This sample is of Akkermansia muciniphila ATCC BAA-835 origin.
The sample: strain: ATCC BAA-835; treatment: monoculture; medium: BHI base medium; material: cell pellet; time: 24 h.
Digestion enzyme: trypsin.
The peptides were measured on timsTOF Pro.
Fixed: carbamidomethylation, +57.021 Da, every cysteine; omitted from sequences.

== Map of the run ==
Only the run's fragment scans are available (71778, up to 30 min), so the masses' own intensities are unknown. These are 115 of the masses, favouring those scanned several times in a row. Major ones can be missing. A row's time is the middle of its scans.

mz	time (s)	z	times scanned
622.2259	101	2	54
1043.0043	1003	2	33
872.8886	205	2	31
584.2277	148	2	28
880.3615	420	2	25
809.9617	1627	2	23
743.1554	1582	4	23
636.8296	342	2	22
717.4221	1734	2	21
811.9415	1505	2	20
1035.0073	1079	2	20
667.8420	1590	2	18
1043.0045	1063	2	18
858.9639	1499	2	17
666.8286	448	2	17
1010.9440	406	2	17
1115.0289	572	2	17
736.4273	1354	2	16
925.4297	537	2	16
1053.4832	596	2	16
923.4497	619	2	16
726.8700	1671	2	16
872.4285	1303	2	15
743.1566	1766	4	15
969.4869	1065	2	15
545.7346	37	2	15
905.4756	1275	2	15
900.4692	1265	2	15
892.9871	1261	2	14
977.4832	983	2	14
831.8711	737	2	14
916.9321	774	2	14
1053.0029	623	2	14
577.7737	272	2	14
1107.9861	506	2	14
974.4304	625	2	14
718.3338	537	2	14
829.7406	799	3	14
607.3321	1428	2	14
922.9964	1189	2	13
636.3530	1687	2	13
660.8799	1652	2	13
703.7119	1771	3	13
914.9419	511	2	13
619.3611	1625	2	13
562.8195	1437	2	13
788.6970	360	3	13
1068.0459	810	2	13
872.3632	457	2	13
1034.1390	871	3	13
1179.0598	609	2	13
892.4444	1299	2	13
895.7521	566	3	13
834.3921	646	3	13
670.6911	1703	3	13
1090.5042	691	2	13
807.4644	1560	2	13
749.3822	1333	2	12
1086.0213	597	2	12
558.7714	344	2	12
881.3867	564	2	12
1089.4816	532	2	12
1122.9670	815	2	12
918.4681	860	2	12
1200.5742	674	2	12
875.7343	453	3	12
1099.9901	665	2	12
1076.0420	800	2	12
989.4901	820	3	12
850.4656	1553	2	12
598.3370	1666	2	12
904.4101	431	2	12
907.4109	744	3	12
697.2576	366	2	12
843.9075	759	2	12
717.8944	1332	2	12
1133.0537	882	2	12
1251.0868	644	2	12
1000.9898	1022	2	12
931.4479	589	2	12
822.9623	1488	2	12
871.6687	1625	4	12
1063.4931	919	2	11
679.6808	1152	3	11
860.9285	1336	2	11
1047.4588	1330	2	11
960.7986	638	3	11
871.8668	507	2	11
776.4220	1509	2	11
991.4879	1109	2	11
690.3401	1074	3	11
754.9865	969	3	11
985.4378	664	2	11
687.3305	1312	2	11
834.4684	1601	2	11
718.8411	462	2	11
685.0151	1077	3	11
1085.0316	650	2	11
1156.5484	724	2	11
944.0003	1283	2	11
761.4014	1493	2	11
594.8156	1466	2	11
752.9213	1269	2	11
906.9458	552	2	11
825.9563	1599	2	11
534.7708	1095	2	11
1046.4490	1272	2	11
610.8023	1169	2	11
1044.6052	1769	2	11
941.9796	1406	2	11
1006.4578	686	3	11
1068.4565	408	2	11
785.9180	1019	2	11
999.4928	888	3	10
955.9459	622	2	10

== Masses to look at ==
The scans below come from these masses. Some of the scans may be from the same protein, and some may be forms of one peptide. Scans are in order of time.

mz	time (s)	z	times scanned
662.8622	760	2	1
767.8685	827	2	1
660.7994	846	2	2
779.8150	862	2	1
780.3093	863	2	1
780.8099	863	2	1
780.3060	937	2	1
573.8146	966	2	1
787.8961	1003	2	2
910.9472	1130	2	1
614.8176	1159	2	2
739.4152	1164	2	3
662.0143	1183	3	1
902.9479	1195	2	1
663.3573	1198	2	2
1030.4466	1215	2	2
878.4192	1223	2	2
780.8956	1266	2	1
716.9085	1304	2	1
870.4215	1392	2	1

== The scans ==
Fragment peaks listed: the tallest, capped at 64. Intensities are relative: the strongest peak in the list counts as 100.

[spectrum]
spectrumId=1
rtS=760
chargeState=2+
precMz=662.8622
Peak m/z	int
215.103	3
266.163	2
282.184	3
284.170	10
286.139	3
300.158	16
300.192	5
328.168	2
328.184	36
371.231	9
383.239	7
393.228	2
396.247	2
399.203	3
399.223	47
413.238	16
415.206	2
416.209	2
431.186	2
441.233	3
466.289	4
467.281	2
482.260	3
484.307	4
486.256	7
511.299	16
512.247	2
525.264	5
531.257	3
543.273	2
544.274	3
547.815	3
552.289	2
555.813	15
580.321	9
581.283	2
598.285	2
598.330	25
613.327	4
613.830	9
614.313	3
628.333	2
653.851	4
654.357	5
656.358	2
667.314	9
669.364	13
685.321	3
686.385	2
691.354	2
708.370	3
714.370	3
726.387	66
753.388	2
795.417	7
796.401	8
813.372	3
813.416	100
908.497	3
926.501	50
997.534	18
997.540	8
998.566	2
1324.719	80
Candidate sequences:
* VDLALSGASQVHK (0.99)
Source protein: DNA polymerase III subunit alpha (Amuc_0374, B2UNA1)
Annotated peaks: b2 (215.103); y2 (284.170); a3 (300.192); b3 (328.184); y3 (383.239); b4 (399.223); internal DLAL (413.238); y4 (511.299); y11++ (555.813); y5-H2O (580.321); y5 (598.330); y12++ (613.327); prec-H2O++ (653.851); prec-NH3++ (654.357); b7 (656.358); y6 (669.364); y7-H2O (708.370); y7 (726.387); y8-H2O (795.417); y8-NH3 (796.401); y8 (813.416); y9-H2O (908.497); y9 (926.501); y10 (997.540); prec (1324.719)

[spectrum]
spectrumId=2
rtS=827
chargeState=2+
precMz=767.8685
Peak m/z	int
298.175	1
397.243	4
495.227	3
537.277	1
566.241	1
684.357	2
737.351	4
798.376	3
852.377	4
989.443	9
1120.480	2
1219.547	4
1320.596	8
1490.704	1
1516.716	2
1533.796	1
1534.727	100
Candidate sequences:
* TLTVMHDAEQYAR (0.99)
Source protein: DNA polymerase III subunit alpha (Amuc_0374, B2UNA1)
Annotated peaks: b3-H2O (298.175); b4-H2O (397.243); y8++ (495.227); y4 (537.277); y6 (737.351); b7 (798.376); y7 (852.377); y8 (989.443); y9 (1120.480); y10 (1219.547); y11 (1320.596); prec (1534.727)

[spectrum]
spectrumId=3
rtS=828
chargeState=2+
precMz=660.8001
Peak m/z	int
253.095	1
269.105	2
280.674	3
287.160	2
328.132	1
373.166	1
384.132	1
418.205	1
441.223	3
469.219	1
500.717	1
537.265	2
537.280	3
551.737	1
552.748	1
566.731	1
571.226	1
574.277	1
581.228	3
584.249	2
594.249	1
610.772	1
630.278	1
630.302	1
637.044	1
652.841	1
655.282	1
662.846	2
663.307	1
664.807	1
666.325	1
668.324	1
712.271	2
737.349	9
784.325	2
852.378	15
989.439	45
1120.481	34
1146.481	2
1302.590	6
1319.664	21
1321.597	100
Compared with scan 2, this peptide measures about 214.14 Da lighter. Shared peaks include that scan's y4, y6, y7, y8 and y9. Shifted by that mass: that scan's b7 to 584.249 (b5 here).
Candidate sequences:
* TVMHDAEQYAR (0.99)
Source protein: DNA polymerase III subunit alpha (Amuc_0374, B2UNA1)
Annotated peaks: internal MH (269.105); internal MHD (384.132); a4 (441.223); b4 (469.219); y4 (537.280); y9-H2O++ (551.737); b5 (584.249); b6 (655.282); y5 (666.325); y6 (737.349); b7 (784.325); y7 (852.378); y8 (989.439); y9 (1120.481); b10 (1146.481)

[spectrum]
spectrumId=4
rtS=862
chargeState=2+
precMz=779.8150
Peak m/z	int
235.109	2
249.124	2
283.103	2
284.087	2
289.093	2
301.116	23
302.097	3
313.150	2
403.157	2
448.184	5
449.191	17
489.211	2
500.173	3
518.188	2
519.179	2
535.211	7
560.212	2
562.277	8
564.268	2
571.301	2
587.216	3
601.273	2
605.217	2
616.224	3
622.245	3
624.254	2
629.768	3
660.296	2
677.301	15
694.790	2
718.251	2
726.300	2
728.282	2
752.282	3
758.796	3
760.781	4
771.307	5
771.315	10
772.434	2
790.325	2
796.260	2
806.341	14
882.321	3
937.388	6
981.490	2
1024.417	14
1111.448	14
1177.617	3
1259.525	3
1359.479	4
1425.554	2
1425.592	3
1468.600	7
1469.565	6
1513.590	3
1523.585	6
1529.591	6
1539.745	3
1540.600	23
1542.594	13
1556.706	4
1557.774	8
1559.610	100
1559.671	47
Candidate sequences:
* NGEFSSMEDICNR (0.99)
Source protein: DNA polymerase III subunit alpha (Amuc_0374, B2UNA1)
Annotated peaks: b3-H2O (283.103); b3-NH3 (284.087); b3 (301.116); b4 (448.184); y3 (449.191); b5-NH3 (518.188); b5 (535.211); y4 (562.277); b6-NH3 (605.217); b6 (622.245); y10++ (629.768); y5 (677.301); prec-NH3++ (771.307); y6 (806.341); b8 (882.321); y7 (937.388); y8 (1024.417); y9 (1111.448)

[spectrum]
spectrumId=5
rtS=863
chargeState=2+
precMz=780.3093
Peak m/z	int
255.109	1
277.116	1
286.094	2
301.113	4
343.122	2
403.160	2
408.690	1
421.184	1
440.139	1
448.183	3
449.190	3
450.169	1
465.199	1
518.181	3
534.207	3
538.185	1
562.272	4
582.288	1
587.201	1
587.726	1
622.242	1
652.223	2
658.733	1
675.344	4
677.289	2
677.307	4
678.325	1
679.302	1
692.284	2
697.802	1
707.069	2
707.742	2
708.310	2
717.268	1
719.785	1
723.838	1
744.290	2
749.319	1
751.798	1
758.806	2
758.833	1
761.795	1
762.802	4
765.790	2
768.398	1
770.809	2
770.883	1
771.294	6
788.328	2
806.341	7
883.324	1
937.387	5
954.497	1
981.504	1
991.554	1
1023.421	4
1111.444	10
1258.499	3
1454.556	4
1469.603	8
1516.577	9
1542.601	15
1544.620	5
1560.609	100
Candidate sequences:
* NGEFSSMEDICNR with an M+1 precursor (0.85)
Source protein: DNA polymerase III subunit alpha (Amuc_0374, B2UNA1)
Annotated peaks: b3 (301.113); b4 (448.183); y3 (449.190); b5-NH3 (518.181); y4 (562.272); b6 (622.242); prec-H2O++ (770.809); prec-NH3++ (771.294); y6-H2O (788.328); y6 (806.341); y7 (937.387); y9 (1111.444); y10 (1258.499)

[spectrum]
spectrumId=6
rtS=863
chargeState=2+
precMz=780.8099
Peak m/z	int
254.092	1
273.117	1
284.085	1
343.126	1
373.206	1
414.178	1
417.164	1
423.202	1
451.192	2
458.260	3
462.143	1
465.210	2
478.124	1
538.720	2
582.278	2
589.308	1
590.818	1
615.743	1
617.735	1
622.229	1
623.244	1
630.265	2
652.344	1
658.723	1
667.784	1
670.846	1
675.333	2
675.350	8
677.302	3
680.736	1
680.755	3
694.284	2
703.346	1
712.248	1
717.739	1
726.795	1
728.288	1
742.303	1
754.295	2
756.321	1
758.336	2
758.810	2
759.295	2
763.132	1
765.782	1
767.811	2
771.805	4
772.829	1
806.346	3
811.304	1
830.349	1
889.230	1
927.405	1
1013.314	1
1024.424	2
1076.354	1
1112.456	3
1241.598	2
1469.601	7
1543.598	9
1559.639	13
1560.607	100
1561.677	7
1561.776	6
Candidate sequences:
* N[Deamidated]GEFSSMEDICNR with an M+1 precursor (0.45)
Source protein: DNA polymerase III subunit alpha (Amuc_0374, B2UNA1), if the peptide is right
Annotated peaks: b3-H2O (284.085); y5 (677.302); y11++ (694.284); prec-NH3++ (771.805); y6 (806.346); y8 (1024.424)

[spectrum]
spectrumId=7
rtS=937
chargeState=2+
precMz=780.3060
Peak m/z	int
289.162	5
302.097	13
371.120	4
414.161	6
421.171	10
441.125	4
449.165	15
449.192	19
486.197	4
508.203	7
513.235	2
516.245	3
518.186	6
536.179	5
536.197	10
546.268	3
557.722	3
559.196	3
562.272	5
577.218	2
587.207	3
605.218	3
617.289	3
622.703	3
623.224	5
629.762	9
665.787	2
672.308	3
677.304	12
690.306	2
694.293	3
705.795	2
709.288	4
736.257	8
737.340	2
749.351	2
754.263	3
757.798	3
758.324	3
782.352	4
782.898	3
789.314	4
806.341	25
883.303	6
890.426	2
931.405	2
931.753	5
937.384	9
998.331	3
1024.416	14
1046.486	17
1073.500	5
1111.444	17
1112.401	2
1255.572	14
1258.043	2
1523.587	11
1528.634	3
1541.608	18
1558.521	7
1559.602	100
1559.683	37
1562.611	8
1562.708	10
Compared with scan 4, the neutral mass is about 0.98 Da heavier. The peaks in common include scan 4's y3, y4, y5, y6, y7, y8 and y10++. Moved by the same mass: scan 4's b3 to 302.097, b4 to 449.165, b5 to 536.197, b6 to 623.224, b8 to 883.303.
Candidate sequences:
* N[Deamidated]GEFSSMEDICNR (0.99)
Source protein: DNA polymerase III subunit alpha (Amuc_0374, B2UNA1)
Annotated peaks: y2 (289.162); b3 (302.097); a4 (421.171); b4 (449.165); y3 (449.192); a5 (508.203); b5-H2O (518.186); b5 (536.197); y4 (562.272); b6-H2O (605.218); b6 (623.224); y10++ (629.762); y5 (677.304); y11++ (694.293); b7-H2O (736.257); b7 (754.263); y6-NH3 (789.314); y6 (806.341); b8 (883.303); y7 (937.384); b9 (998.331); y8 (1024.416); b10 (1111.444); prec (1559.602)

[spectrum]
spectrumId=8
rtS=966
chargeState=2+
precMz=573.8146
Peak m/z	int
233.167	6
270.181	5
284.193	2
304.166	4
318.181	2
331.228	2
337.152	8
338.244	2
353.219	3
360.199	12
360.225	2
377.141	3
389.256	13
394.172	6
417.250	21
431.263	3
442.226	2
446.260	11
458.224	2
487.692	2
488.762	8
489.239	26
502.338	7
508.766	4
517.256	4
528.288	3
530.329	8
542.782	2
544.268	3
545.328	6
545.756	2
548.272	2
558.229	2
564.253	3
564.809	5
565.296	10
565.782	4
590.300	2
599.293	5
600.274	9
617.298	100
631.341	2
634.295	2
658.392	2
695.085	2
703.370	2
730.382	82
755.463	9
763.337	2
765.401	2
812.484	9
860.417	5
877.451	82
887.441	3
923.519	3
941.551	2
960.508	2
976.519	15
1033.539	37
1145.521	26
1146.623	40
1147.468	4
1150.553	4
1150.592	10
Candidate sequences:
* IGVFIQEANR (0.99)
Source protein: DNA polymerase III subunit alpha (Amuc_0374, B2UNA1)
Annotated peaks: b3 (270.181); internal GVF (304.166); y3 (360.199); internal VFI (360.225); a4 (389.256); b4 (417.250); internal IQEA (442.226); y8++ (488.762); y4 (489.239); a5 (502.338); y9-NH3++ (508.766); b5 (530.329); prec-H2O++ (564.809); prec-NH3++ (565.296); y5-H2O (599.293); y5-NH3 (600.274); y5 (617.298); b6 (658.392); y6 (730.382); y7-NH3 (860.417); y7 (877.451); y8 (976.519); y9 (1033.539); prec (1146.623)

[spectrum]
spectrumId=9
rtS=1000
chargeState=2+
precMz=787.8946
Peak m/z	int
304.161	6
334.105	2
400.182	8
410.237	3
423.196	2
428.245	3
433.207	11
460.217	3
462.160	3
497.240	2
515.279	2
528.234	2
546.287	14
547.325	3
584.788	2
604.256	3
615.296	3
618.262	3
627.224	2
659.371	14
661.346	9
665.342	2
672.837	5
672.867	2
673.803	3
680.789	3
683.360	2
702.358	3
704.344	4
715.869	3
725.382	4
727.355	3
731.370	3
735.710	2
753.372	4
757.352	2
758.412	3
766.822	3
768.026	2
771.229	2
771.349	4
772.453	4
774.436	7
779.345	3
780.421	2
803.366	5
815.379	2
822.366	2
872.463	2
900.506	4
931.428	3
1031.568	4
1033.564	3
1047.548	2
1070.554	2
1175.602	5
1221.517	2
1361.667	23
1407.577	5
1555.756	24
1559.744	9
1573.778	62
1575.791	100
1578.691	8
Candidate sequences:
* NVGEGAM[Oxidation]QILLEER (0.99)
Source protein: DNA polymerase III subunit alpha (Amuc_0374, B2UNA1)
Annotated peaks: y2 (304.161); b4 (400.182); y3 (433.207); y8-H2O++ (515.279); b6 (528.234); y4 (546.287); y5 (659.371); y6 (772.453); y7 (900.506); y8 (1047.548); y10 (1175.602); y12 (1361.667)

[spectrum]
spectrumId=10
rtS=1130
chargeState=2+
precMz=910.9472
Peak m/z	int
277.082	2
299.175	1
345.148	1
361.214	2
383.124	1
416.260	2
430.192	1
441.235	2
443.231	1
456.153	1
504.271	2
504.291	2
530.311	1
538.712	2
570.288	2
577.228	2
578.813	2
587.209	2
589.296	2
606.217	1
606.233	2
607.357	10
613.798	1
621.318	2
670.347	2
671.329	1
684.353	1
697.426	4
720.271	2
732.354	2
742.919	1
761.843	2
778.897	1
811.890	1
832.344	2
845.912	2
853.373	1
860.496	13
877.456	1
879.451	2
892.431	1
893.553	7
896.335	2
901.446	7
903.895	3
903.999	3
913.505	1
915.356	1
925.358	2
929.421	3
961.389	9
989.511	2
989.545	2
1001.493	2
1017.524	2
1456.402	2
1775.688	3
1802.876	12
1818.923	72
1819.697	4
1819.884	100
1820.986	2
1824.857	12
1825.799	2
Candidate sequences:
* AQEM[Oxidation]EGGLEPGVFVSVR (0.90)
Source protein: DNA polymerase III subunit alpha (Amuc_0374, B2UNA1)
Annotated peaks: y3 (361.214); b5-H2O (587.209); y5 (607.357); b8 (832.344); y8 (860.496); b9 (961.389); y9 (989.545)

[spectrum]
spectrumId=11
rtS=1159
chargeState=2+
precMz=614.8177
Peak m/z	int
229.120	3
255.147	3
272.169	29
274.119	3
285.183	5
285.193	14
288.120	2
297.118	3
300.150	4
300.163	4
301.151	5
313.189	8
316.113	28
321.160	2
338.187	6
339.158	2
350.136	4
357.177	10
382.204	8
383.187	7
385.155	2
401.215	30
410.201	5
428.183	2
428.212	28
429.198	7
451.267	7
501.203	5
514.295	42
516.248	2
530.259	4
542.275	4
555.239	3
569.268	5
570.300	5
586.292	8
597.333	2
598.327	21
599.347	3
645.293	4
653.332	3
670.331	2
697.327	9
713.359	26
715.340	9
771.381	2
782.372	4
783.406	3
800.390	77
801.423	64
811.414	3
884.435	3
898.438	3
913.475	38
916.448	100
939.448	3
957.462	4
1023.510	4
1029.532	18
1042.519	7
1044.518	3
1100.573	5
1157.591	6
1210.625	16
Candidate sequences:
* AGALDWTLEPR (0.99)
Source protein: DNA polymerase III subunit alpha (Amuc_0374, B2UNA1)
Annotated peaks: internal LD (229.120); y2-NH3 (255.147); y2 (272.169); a4 (285.193); b4 (313.189); internal GALD (357.177); y3 (401.215); b5-H2O (410.201); b5 (428.212); y4 (514.295); internal WTLE (530.259); y9-NH3++ (542.275); y10-H2O++ (570.300); y5-H2O (597.333); b7-H2O (697.327); b7 (715.340); y6-H2O (783.406); y6 (801.423); y7-H2O (898.438); y7 (916.448); b9-H2O (939.448); b9 (957.462); y8 (1029.532); y9 (1100.573); y10 (1157.591)
Probable co-eluting peptide: DAELSDFIYR (2+, m/z 614.79): b3 (316.113); b4 (429.198); y3 (451.267); y5 (713.359); y6 (800.390); y7 (913.475); y8 (1042.519)

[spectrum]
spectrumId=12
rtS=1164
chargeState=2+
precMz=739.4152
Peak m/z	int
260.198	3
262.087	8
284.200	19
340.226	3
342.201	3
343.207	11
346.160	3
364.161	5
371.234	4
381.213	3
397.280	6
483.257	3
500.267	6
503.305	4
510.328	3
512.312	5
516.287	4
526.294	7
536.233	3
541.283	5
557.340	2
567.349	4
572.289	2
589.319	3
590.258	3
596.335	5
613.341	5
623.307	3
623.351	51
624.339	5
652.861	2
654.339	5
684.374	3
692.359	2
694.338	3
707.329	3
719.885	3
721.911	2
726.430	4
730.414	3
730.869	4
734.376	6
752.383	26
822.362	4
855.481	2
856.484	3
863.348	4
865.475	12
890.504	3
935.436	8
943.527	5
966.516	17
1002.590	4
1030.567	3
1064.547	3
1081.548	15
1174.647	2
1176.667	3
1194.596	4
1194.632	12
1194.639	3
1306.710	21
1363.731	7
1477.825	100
Candidate sequences:
* IGLIDTLEPHELK (0.99)
Source protein: DNA polymerase III subunit alpha (Amuc_0374, B2UNA1)
Annotated peaks: y2 (260.198); b3 (284.200); internal LID (342.201); internal EPH (364.161); y3-H2O (371.234); b4 (397.280); b5 (512.312); y4 (526.294); y9++ (541.283); y10-NH3++ (589.319); y5 (623.351); b7 (726.430); prec-H2O++ (730.414); y6-H2O (734.376); y6 (752.383); b8 (855.481); y7 (865.475); y8 (966.516); y9 (1081.548); y10 (1194.639); prec (1477.825)

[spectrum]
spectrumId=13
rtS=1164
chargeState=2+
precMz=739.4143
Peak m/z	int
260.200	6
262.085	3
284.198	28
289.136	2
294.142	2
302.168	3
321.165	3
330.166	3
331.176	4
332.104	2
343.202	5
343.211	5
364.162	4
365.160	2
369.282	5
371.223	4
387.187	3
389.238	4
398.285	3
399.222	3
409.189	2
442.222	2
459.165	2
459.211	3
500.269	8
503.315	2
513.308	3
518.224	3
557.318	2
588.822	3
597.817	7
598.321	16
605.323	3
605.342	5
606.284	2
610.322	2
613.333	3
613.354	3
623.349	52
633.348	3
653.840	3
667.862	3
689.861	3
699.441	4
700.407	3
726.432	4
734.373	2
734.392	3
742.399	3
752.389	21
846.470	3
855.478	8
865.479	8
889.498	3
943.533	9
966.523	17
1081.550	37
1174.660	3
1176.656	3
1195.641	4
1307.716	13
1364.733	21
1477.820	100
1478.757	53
Same precursor as scan 12 and at about the same time. The peaks in common include that scan's b7, b8, y2, y5, y6, y7, y8 and y9.
Candidate sequences:
* IGLIDTLEPHELK (0.99)
Source protein: DNA polymerase III subunit alpha (Amuc_0374, B2UNA1)
Annotated peaks: y2 (260.200); b3 (284.198); internal IDT (330.166); internal EPH (364.162); y3-H2O (371.223); y3 (389.238); internal GLID (399.222); y10-H2O++ (588.822); y10++ (597.817); y5-H2O (605.342); b6 (613.354); y5 (623.349); b7 (726.432); y6-H2O (734.392); y6 (752.389); b8 (855.478); y7 (865.479); y8 (966.523); y9 (1081.550); y11 (1307.716); y12 (1364.733); prec (1477.820)

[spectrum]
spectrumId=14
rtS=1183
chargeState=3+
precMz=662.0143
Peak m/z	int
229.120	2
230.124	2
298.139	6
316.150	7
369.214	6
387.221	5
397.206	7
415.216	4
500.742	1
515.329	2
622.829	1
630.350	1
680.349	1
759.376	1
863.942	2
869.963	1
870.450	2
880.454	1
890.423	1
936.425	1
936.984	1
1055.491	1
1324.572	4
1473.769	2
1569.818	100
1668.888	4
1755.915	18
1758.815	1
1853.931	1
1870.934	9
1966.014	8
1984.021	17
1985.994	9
Candidate sequences:
* LDSVPLDDRETLDLLNR (0.99)
Source protein: DNA polymerase III subunit alpha (Amuc_0374, B2UNA1)
Annotated peaks: b2 (229.120); b3-H2O (298.139); b3 (316.150); a4 (387.221); b4-H2O (397.206); b4 (415.216); y4 (515.329); y10++ (622.829); y5 (630.350); y11++ (680.349); y15-NH3++ (869.963); y13 (1569.818); y14 (1668.888); y15 (1755.915); y16-NH3 (1853.931); y16 (1870.934); prec (1984.021)

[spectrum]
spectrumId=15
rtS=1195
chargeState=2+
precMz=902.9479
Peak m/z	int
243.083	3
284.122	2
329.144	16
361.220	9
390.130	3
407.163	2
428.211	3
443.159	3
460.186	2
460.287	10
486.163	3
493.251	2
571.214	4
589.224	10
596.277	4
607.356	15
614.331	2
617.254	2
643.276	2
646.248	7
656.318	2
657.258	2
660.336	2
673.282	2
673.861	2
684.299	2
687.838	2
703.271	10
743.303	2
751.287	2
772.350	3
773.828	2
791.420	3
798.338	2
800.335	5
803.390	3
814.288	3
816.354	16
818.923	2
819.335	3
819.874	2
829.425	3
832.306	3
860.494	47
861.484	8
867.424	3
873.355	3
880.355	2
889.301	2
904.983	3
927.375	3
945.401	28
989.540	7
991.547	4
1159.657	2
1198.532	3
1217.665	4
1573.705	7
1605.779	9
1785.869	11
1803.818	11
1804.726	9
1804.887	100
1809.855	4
Relative to scan 10, the neutral mass is about 16.00 Da lighter. The peaks in common include that scan's y3, y5, y8 and y9. Shifted by that mass: scan 10's b8 to 816.354, b9 to 945.401.
Candidate sequences:
* AQEMEGGLEPGVFVSVR (0.99)
Source protein: DNA polymerase III subunit alpha (Amuc_0374, B2UNA1)
Annotated peaks: internal EPG (284.122); b3 (329.144); y3 (361.220); internal EME (390.130); b4-NH3 (443.159); b4 (460.186); y4 (460.287); b5-H2O (571.214); b5 (589.224); y5 (607.356); b6 (646.248); b7 (703.271); b8-H2O (798.338); y15++ (803.390); b8 (816.354); y8 (860.494); y16++ (867.424); b9-H2O (927.375); b9 (945.401); y9 (989.540); y11 (1159.657); b12 (1198.532); y15 (1605.779); prec (1804.887)

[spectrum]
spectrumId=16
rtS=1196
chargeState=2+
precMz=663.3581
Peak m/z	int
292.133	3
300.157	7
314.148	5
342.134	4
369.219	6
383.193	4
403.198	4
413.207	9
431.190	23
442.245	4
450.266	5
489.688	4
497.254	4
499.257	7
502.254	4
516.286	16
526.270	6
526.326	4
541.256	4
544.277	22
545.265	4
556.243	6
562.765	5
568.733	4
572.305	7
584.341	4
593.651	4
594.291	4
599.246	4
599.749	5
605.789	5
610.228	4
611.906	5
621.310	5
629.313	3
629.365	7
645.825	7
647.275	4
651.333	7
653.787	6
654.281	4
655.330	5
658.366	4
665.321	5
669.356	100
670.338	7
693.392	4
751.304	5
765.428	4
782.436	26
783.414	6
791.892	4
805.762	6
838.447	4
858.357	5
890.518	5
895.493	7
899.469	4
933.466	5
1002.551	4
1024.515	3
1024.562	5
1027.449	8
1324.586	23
Candidate sequences:
* MGIEILPPDVNK (0.90)
Source protein: DNA polymerase III subunit alpha (Amuc_0374, B2UNA1)
Annotated peaks: a4 (403.198); b4 (431.190); a5 (516.286); b5-H2O (526.270); b5 (544.277); y5 (572.305); y6-H2O (651.333); y6 (669.356); y7 (782.436); y9 (1024.562)

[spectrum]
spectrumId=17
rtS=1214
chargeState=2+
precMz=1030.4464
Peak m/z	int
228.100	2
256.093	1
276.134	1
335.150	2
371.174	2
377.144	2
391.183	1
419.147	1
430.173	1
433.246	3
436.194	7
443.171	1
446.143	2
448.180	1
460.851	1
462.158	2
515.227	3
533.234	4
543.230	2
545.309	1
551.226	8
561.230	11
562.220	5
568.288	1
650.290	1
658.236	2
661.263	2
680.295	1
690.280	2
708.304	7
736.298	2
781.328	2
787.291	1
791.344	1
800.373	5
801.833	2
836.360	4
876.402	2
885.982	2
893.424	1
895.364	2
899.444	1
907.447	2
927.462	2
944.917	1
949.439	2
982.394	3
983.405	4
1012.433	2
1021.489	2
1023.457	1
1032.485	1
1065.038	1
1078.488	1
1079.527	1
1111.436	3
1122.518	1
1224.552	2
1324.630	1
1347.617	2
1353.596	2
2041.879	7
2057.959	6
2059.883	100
Candidate sequences:
* GDTMGVFQLESGGMVDTCR (0.99)
Source protein: DNA polymerase III subunit alpha (Amuc_0374, B2UNA1)
Annotated peaks: b3-H2O (256.093); y2 (335.150); y3 (436.194); b5 (462.158); a6 (533.234); b6-H2O (543.230); y4 (551.226); b6 (561.230); y5 (650.290); b7-H2O (690.280); b7 (708.304); y6 (781.328); y14-NH3++ (791.344); b8 (836.360); y8 (895.364); b9 (949.439); y9 (982.394); y9 iso1 (983.405); b10 (1078.488); y10 (1111.436); y11 (1224.552); prec (2059.883)

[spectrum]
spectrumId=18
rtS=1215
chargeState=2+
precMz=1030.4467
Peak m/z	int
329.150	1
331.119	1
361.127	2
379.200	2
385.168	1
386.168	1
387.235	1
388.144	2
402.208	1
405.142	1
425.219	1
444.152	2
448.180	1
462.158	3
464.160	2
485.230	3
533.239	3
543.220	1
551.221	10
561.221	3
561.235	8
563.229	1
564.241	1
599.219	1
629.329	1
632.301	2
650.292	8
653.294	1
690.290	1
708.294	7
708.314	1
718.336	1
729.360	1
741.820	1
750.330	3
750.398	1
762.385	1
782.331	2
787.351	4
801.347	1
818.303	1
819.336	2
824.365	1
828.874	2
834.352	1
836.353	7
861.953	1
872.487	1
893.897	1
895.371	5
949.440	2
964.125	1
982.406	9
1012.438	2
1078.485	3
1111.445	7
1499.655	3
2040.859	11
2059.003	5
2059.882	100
The same precursor as scan 17 and at about the same time. The peaks in common include scan 17's b8, b9, b10, y4, y5, y8, y9 and y10.
Candidate sequences:
* GDTMGVFQLESGGMVDTCR (0.99)
Source protein: DNA polymerase III subunit alpha (Amuc_0374, B2UNA1)
Annotated peaks: b4 (405.142); b5-H2O (444.152); b5 (462.158); a6 (533.239); b6-H2O (543.220); y4 (551.221); b6 (561.235); y5 (650.292); b7-H2O (690.290); b7 (708.294); y13-NH3++ (741.820); y13++ (750.330); b8-NH3 (819.336); b8 (836.353); y16++ (893.897); y8 (895.371); b9 (949.440); y9 (982.406); b10 (1078.485); y10 (1111.445); y13 (1499.655); prec (2059.882)

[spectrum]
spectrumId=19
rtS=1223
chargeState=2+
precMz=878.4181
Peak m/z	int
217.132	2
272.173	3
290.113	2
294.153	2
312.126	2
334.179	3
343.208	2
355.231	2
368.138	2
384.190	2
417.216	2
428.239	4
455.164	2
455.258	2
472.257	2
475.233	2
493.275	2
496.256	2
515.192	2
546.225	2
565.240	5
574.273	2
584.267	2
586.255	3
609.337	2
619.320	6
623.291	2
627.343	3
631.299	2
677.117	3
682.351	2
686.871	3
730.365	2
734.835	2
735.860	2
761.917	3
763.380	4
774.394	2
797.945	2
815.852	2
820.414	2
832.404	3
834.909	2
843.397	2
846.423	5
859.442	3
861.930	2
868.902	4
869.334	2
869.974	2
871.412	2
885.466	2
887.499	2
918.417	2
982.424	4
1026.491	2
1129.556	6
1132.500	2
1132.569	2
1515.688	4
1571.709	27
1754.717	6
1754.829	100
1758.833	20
Candidate sequences:
* ALGQGSLFDM[Oxidation]TFEAPR (0.90)
Source protein: DNA polymerase III subunit alpha (Amuc_0374, B2UNA1)
Annotated peaks: y2 (272.173); y3 (343.208); y4 (472.257); b6-H2O (496.256); b7-H2O (609.337); y5 (619.320); b7 (627.343); prec-CH4SO++ (846.423); y8 (982.424); y14 (1571.709)

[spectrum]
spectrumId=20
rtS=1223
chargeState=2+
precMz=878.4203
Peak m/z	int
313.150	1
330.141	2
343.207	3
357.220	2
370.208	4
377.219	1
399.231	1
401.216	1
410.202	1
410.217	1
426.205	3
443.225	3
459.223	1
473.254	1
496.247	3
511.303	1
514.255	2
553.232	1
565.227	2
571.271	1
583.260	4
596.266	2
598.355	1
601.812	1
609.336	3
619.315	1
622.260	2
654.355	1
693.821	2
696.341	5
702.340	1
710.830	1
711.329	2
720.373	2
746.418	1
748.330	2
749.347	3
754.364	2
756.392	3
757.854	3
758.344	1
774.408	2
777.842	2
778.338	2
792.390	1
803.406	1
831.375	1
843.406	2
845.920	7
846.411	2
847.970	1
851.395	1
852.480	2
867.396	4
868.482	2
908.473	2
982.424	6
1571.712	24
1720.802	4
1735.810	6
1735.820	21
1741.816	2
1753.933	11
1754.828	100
Same precursor as scan 19 and at about the same time. The peaks in common include scan 19's y3, y5, y8 and y14.
Candidate sequences:
* ALGQGSLFDM[Oxidation]TFEAPR (0.99)
Source protein: DNA polymerase III subunit alpha (Amuc_0374, B2UNA1)
Annotated peaks: internal GQGS (330.141); y3 (343.207); b4 (370.208); b5-NH3 (410.202); b6-H2O (496.247); b6 (514.255); b7-H2O (609.336); y5 (619.315); y12++ (693.821); y6-H2O (702.340); y6 (720.373); a8 (746.418); y13-NH3++ (749.347); b8-H2O (756.392); y13++ (757.854); b8 (774.408); y14-NH3++ (777.842); y14-NH3++ iso1 (778.338); y7 (867.396); y8 (982.424); y14 (1571.712)

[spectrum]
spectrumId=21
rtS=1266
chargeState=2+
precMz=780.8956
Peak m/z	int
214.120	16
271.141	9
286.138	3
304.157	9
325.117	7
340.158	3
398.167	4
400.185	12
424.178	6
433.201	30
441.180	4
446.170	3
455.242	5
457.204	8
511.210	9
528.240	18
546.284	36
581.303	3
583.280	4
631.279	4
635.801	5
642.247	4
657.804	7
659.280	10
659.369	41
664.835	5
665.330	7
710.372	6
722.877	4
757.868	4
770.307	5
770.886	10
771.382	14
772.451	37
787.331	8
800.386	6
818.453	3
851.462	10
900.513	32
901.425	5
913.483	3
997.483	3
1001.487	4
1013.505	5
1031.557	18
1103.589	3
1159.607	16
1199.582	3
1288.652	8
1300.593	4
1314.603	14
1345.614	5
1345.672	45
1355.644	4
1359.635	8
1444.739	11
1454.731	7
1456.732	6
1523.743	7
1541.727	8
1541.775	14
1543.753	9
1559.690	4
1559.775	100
Candidate sequences:
* NVGEGAMQILLEER with an M+2 precursor (0.99)
Source protein: DNA polymerase III subunit alpha (Amuc_0374, B2UNA1)
Annotated peaks: b2 (214.120); b3 (271.141); internal VGE (286.138); y2 (304.157); b4 (400.185); y3 (433.201); b5 (457.204); b6-NH3 (511.210); b6 (528.240); y4 (546.284); b7-NH3 (642.247); b7 (659.280); y5 (659.369); y12-NH3++ (664.835); y12-NH3++ iso1 (665.330); y13++ (722.877); b8-NH3 (770.307); prec-H2O++ (770.886); prec-NH3++ (771.382); y6 (772.451); b8 (787.331); y7 (900.513); b10 (1013.505); y8 (1031.557); y10 (1159.607); y11 (1288.652); y12 (1345.672); y13 (1444.739)

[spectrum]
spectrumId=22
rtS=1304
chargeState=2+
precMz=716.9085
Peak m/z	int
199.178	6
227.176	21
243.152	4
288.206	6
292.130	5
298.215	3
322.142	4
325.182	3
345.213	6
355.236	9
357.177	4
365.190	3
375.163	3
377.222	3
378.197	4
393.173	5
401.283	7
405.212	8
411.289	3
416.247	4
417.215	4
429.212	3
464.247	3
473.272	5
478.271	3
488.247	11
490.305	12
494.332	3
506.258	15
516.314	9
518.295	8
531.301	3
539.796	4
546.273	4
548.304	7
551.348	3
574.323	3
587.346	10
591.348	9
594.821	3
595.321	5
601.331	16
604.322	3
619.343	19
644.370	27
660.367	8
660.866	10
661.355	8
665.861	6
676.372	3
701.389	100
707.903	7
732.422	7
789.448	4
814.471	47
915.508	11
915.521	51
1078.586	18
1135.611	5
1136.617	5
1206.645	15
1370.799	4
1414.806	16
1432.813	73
Candidate sequences:
* LLAGYTLGGADLLR (0.99)
Source protein: DNA polymerase III subunit alpha (Amuc_0374, B2UNA1)
Annotated peaks: a2 (199.178); b2 (227.176); y2 (288.206); internal AGY (292.130); b3 (298.215); b4 (355.236); internal GADL (357.177); internal AGYT (393.173); y3 (401.283); internal LAGY (405.212); y4 (516.314); b5 (518.295); y10++ (539.796); y5 (587.346); a6 (591.348); y12-H2O++ (594.821); y12-NH3++ (595.321); b6-H2O (601.331); b6 (619.343); y6 (644.370); y13++ (660.367); y13++ iso1 (660.866); y7 (701.389); prec-H2O++ (707.903); b7 (732.422); b8 (789.448); y8 (814.471); y9 (915.521); y10 (1078.586); y11 (1135.611); y11 iso1 (1136.617); y12 (1206.645); prec (1432.813)

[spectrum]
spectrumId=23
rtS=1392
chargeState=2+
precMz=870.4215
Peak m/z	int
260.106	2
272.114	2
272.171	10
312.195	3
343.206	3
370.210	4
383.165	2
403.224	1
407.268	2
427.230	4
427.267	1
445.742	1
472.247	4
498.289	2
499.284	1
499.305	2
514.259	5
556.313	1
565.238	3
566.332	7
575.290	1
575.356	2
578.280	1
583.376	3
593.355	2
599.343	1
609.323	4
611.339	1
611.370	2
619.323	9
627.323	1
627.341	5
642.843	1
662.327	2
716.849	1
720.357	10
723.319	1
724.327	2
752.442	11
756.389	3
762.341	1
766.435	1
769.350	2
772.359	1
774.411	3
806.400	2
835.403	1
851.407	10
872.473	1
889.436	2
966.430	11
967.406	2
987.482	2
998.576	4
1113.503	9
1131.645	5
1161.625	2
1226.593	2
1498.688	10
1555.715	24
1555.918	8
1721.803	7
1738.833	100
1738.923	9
Against scan 19, the neutral mass is about 15.99 Da lighter. Recurring here: that scan's b7, y2, y3, y4 and y5. Moved by the same mass: that scan's y8 to 966.430, y14 to 1555.715.
Candidate sequences:
* ALGQGSLFDMTFEAPR (0.99)
Source protein: DNA polymerase III subunit alpha (Amuc_0374, B2UNA1)
Annotated peaks: y2 (272.171); y3 (343.206); b4 (370.210); b5 (427.230); y4 (472.247); b6 (514.259); y5 (619.323); b7 (627.341); y6 (720.357); b8-H2O (756.389); y14-H2O++ (769.350); b8 (774.411); y7 (851.407); b9 (889.436); y8 (966.430); y9 (1113.503); y10 (1226.593); y13 (1498.688); y14 (1555.715)

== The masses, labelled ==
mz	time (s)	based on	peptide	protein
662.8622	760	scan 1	VDLALSGASQVHK	DNA polymerase III subunit alpha (B2UNA1)
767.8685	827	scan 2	TLTVMHDAEQYAR	DNA polymerase III subunit alpha (B2UNA1)
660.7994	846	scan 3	TVMHDAEQYAR	DNA polymerase III subunit alpha (B2UNA1)
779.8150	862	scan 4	NGEFSSMEDICNR	DNA polymerase III subunit alpha (B2UNA1)
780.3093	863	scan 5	NGEFSSMEDICNR with an M+1 precursor	DNA polymerase III subunit alpha (B2UNA1)
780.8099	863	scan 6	N[Deamidated]GEFSSMEDICNR with an M+1 precursor (only a guess)	DNA polymerase III subunit alpha (B2UNA1), if the peptide is right
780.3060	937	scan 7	N[Deamidated]GEFSSMEDICNR	DNA polymerase III subunit alpha (B2UNA1)
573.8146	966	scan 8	IGVFIQEANR	DNA polymerase III subunit alpha (B2UNA1)
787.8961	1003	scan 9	NVGEGAM[Oxidation]QILLEER	DNA polymerase III subunit alpha (B2UNA1)
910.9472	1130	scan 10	AQEM[Oxidation]EGGLEPGVFVSVR	DNA polymerase III subunit alpha (B2UNA1)
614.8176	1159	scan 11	AGALDWTLEPR	DNA polymerase III subunit alpha (B2UNA1)
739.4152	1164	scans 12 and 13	IGLIDTLEPHELK	DNA polymerase III subunit alpha (B2UNA1)
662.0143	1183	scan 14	LDSVPLDDRETLDLLNR	DNA polymerase III subunit alpha (B2UNA1)
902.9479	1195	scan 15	AQEMEGGLEPGVFVSVR	DNA polymerase III subunit alpha (B2UNA1)
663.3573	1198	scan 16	MGIEILPPDVNK	DNA polymerase III subunit alpha (B2UNA1)
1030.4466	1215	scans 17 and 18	GDTMGVFQLESGGMVDTCR	DNA polymerase III subunit alpha (B2UNA1)
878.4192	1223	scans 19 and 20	ALGQGSLFDM[Oxidation]TFEAPR	DNA polymerase III subunit alpha (B2UNA1)
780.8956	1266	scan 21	NVGEGAMQILLEER with an M+2 precursor	DNA polymerase III subunit alpha (B2UNA1)
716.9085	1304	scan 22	LLAGYTLGGADLLR	DNA polymerase III subunit alpha (B2UNA1)
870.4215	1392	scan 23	ALGQGSLFDMTFEAPR	DNA polymerase III subunit alpha (B2UNA1)

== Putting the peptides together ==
- Scans 1, 2, 3, 4, 5, 7, 8, 9, 10, 11, 12, 13, 14, 15, 16, 17, 18, 19, 20, 21, 22 and 23: 14 peptides of DNA polymerase III subunit alpha (Amuc_0374, B2UNA1). These scans cover residues 586-598, 606-641, 709-722, 810-831, 857-870, 873-885, 902-912, 919-931, 934-949, 996-1008 and 1055-1071 of its 1174 residues. Scan 6 may belong here too.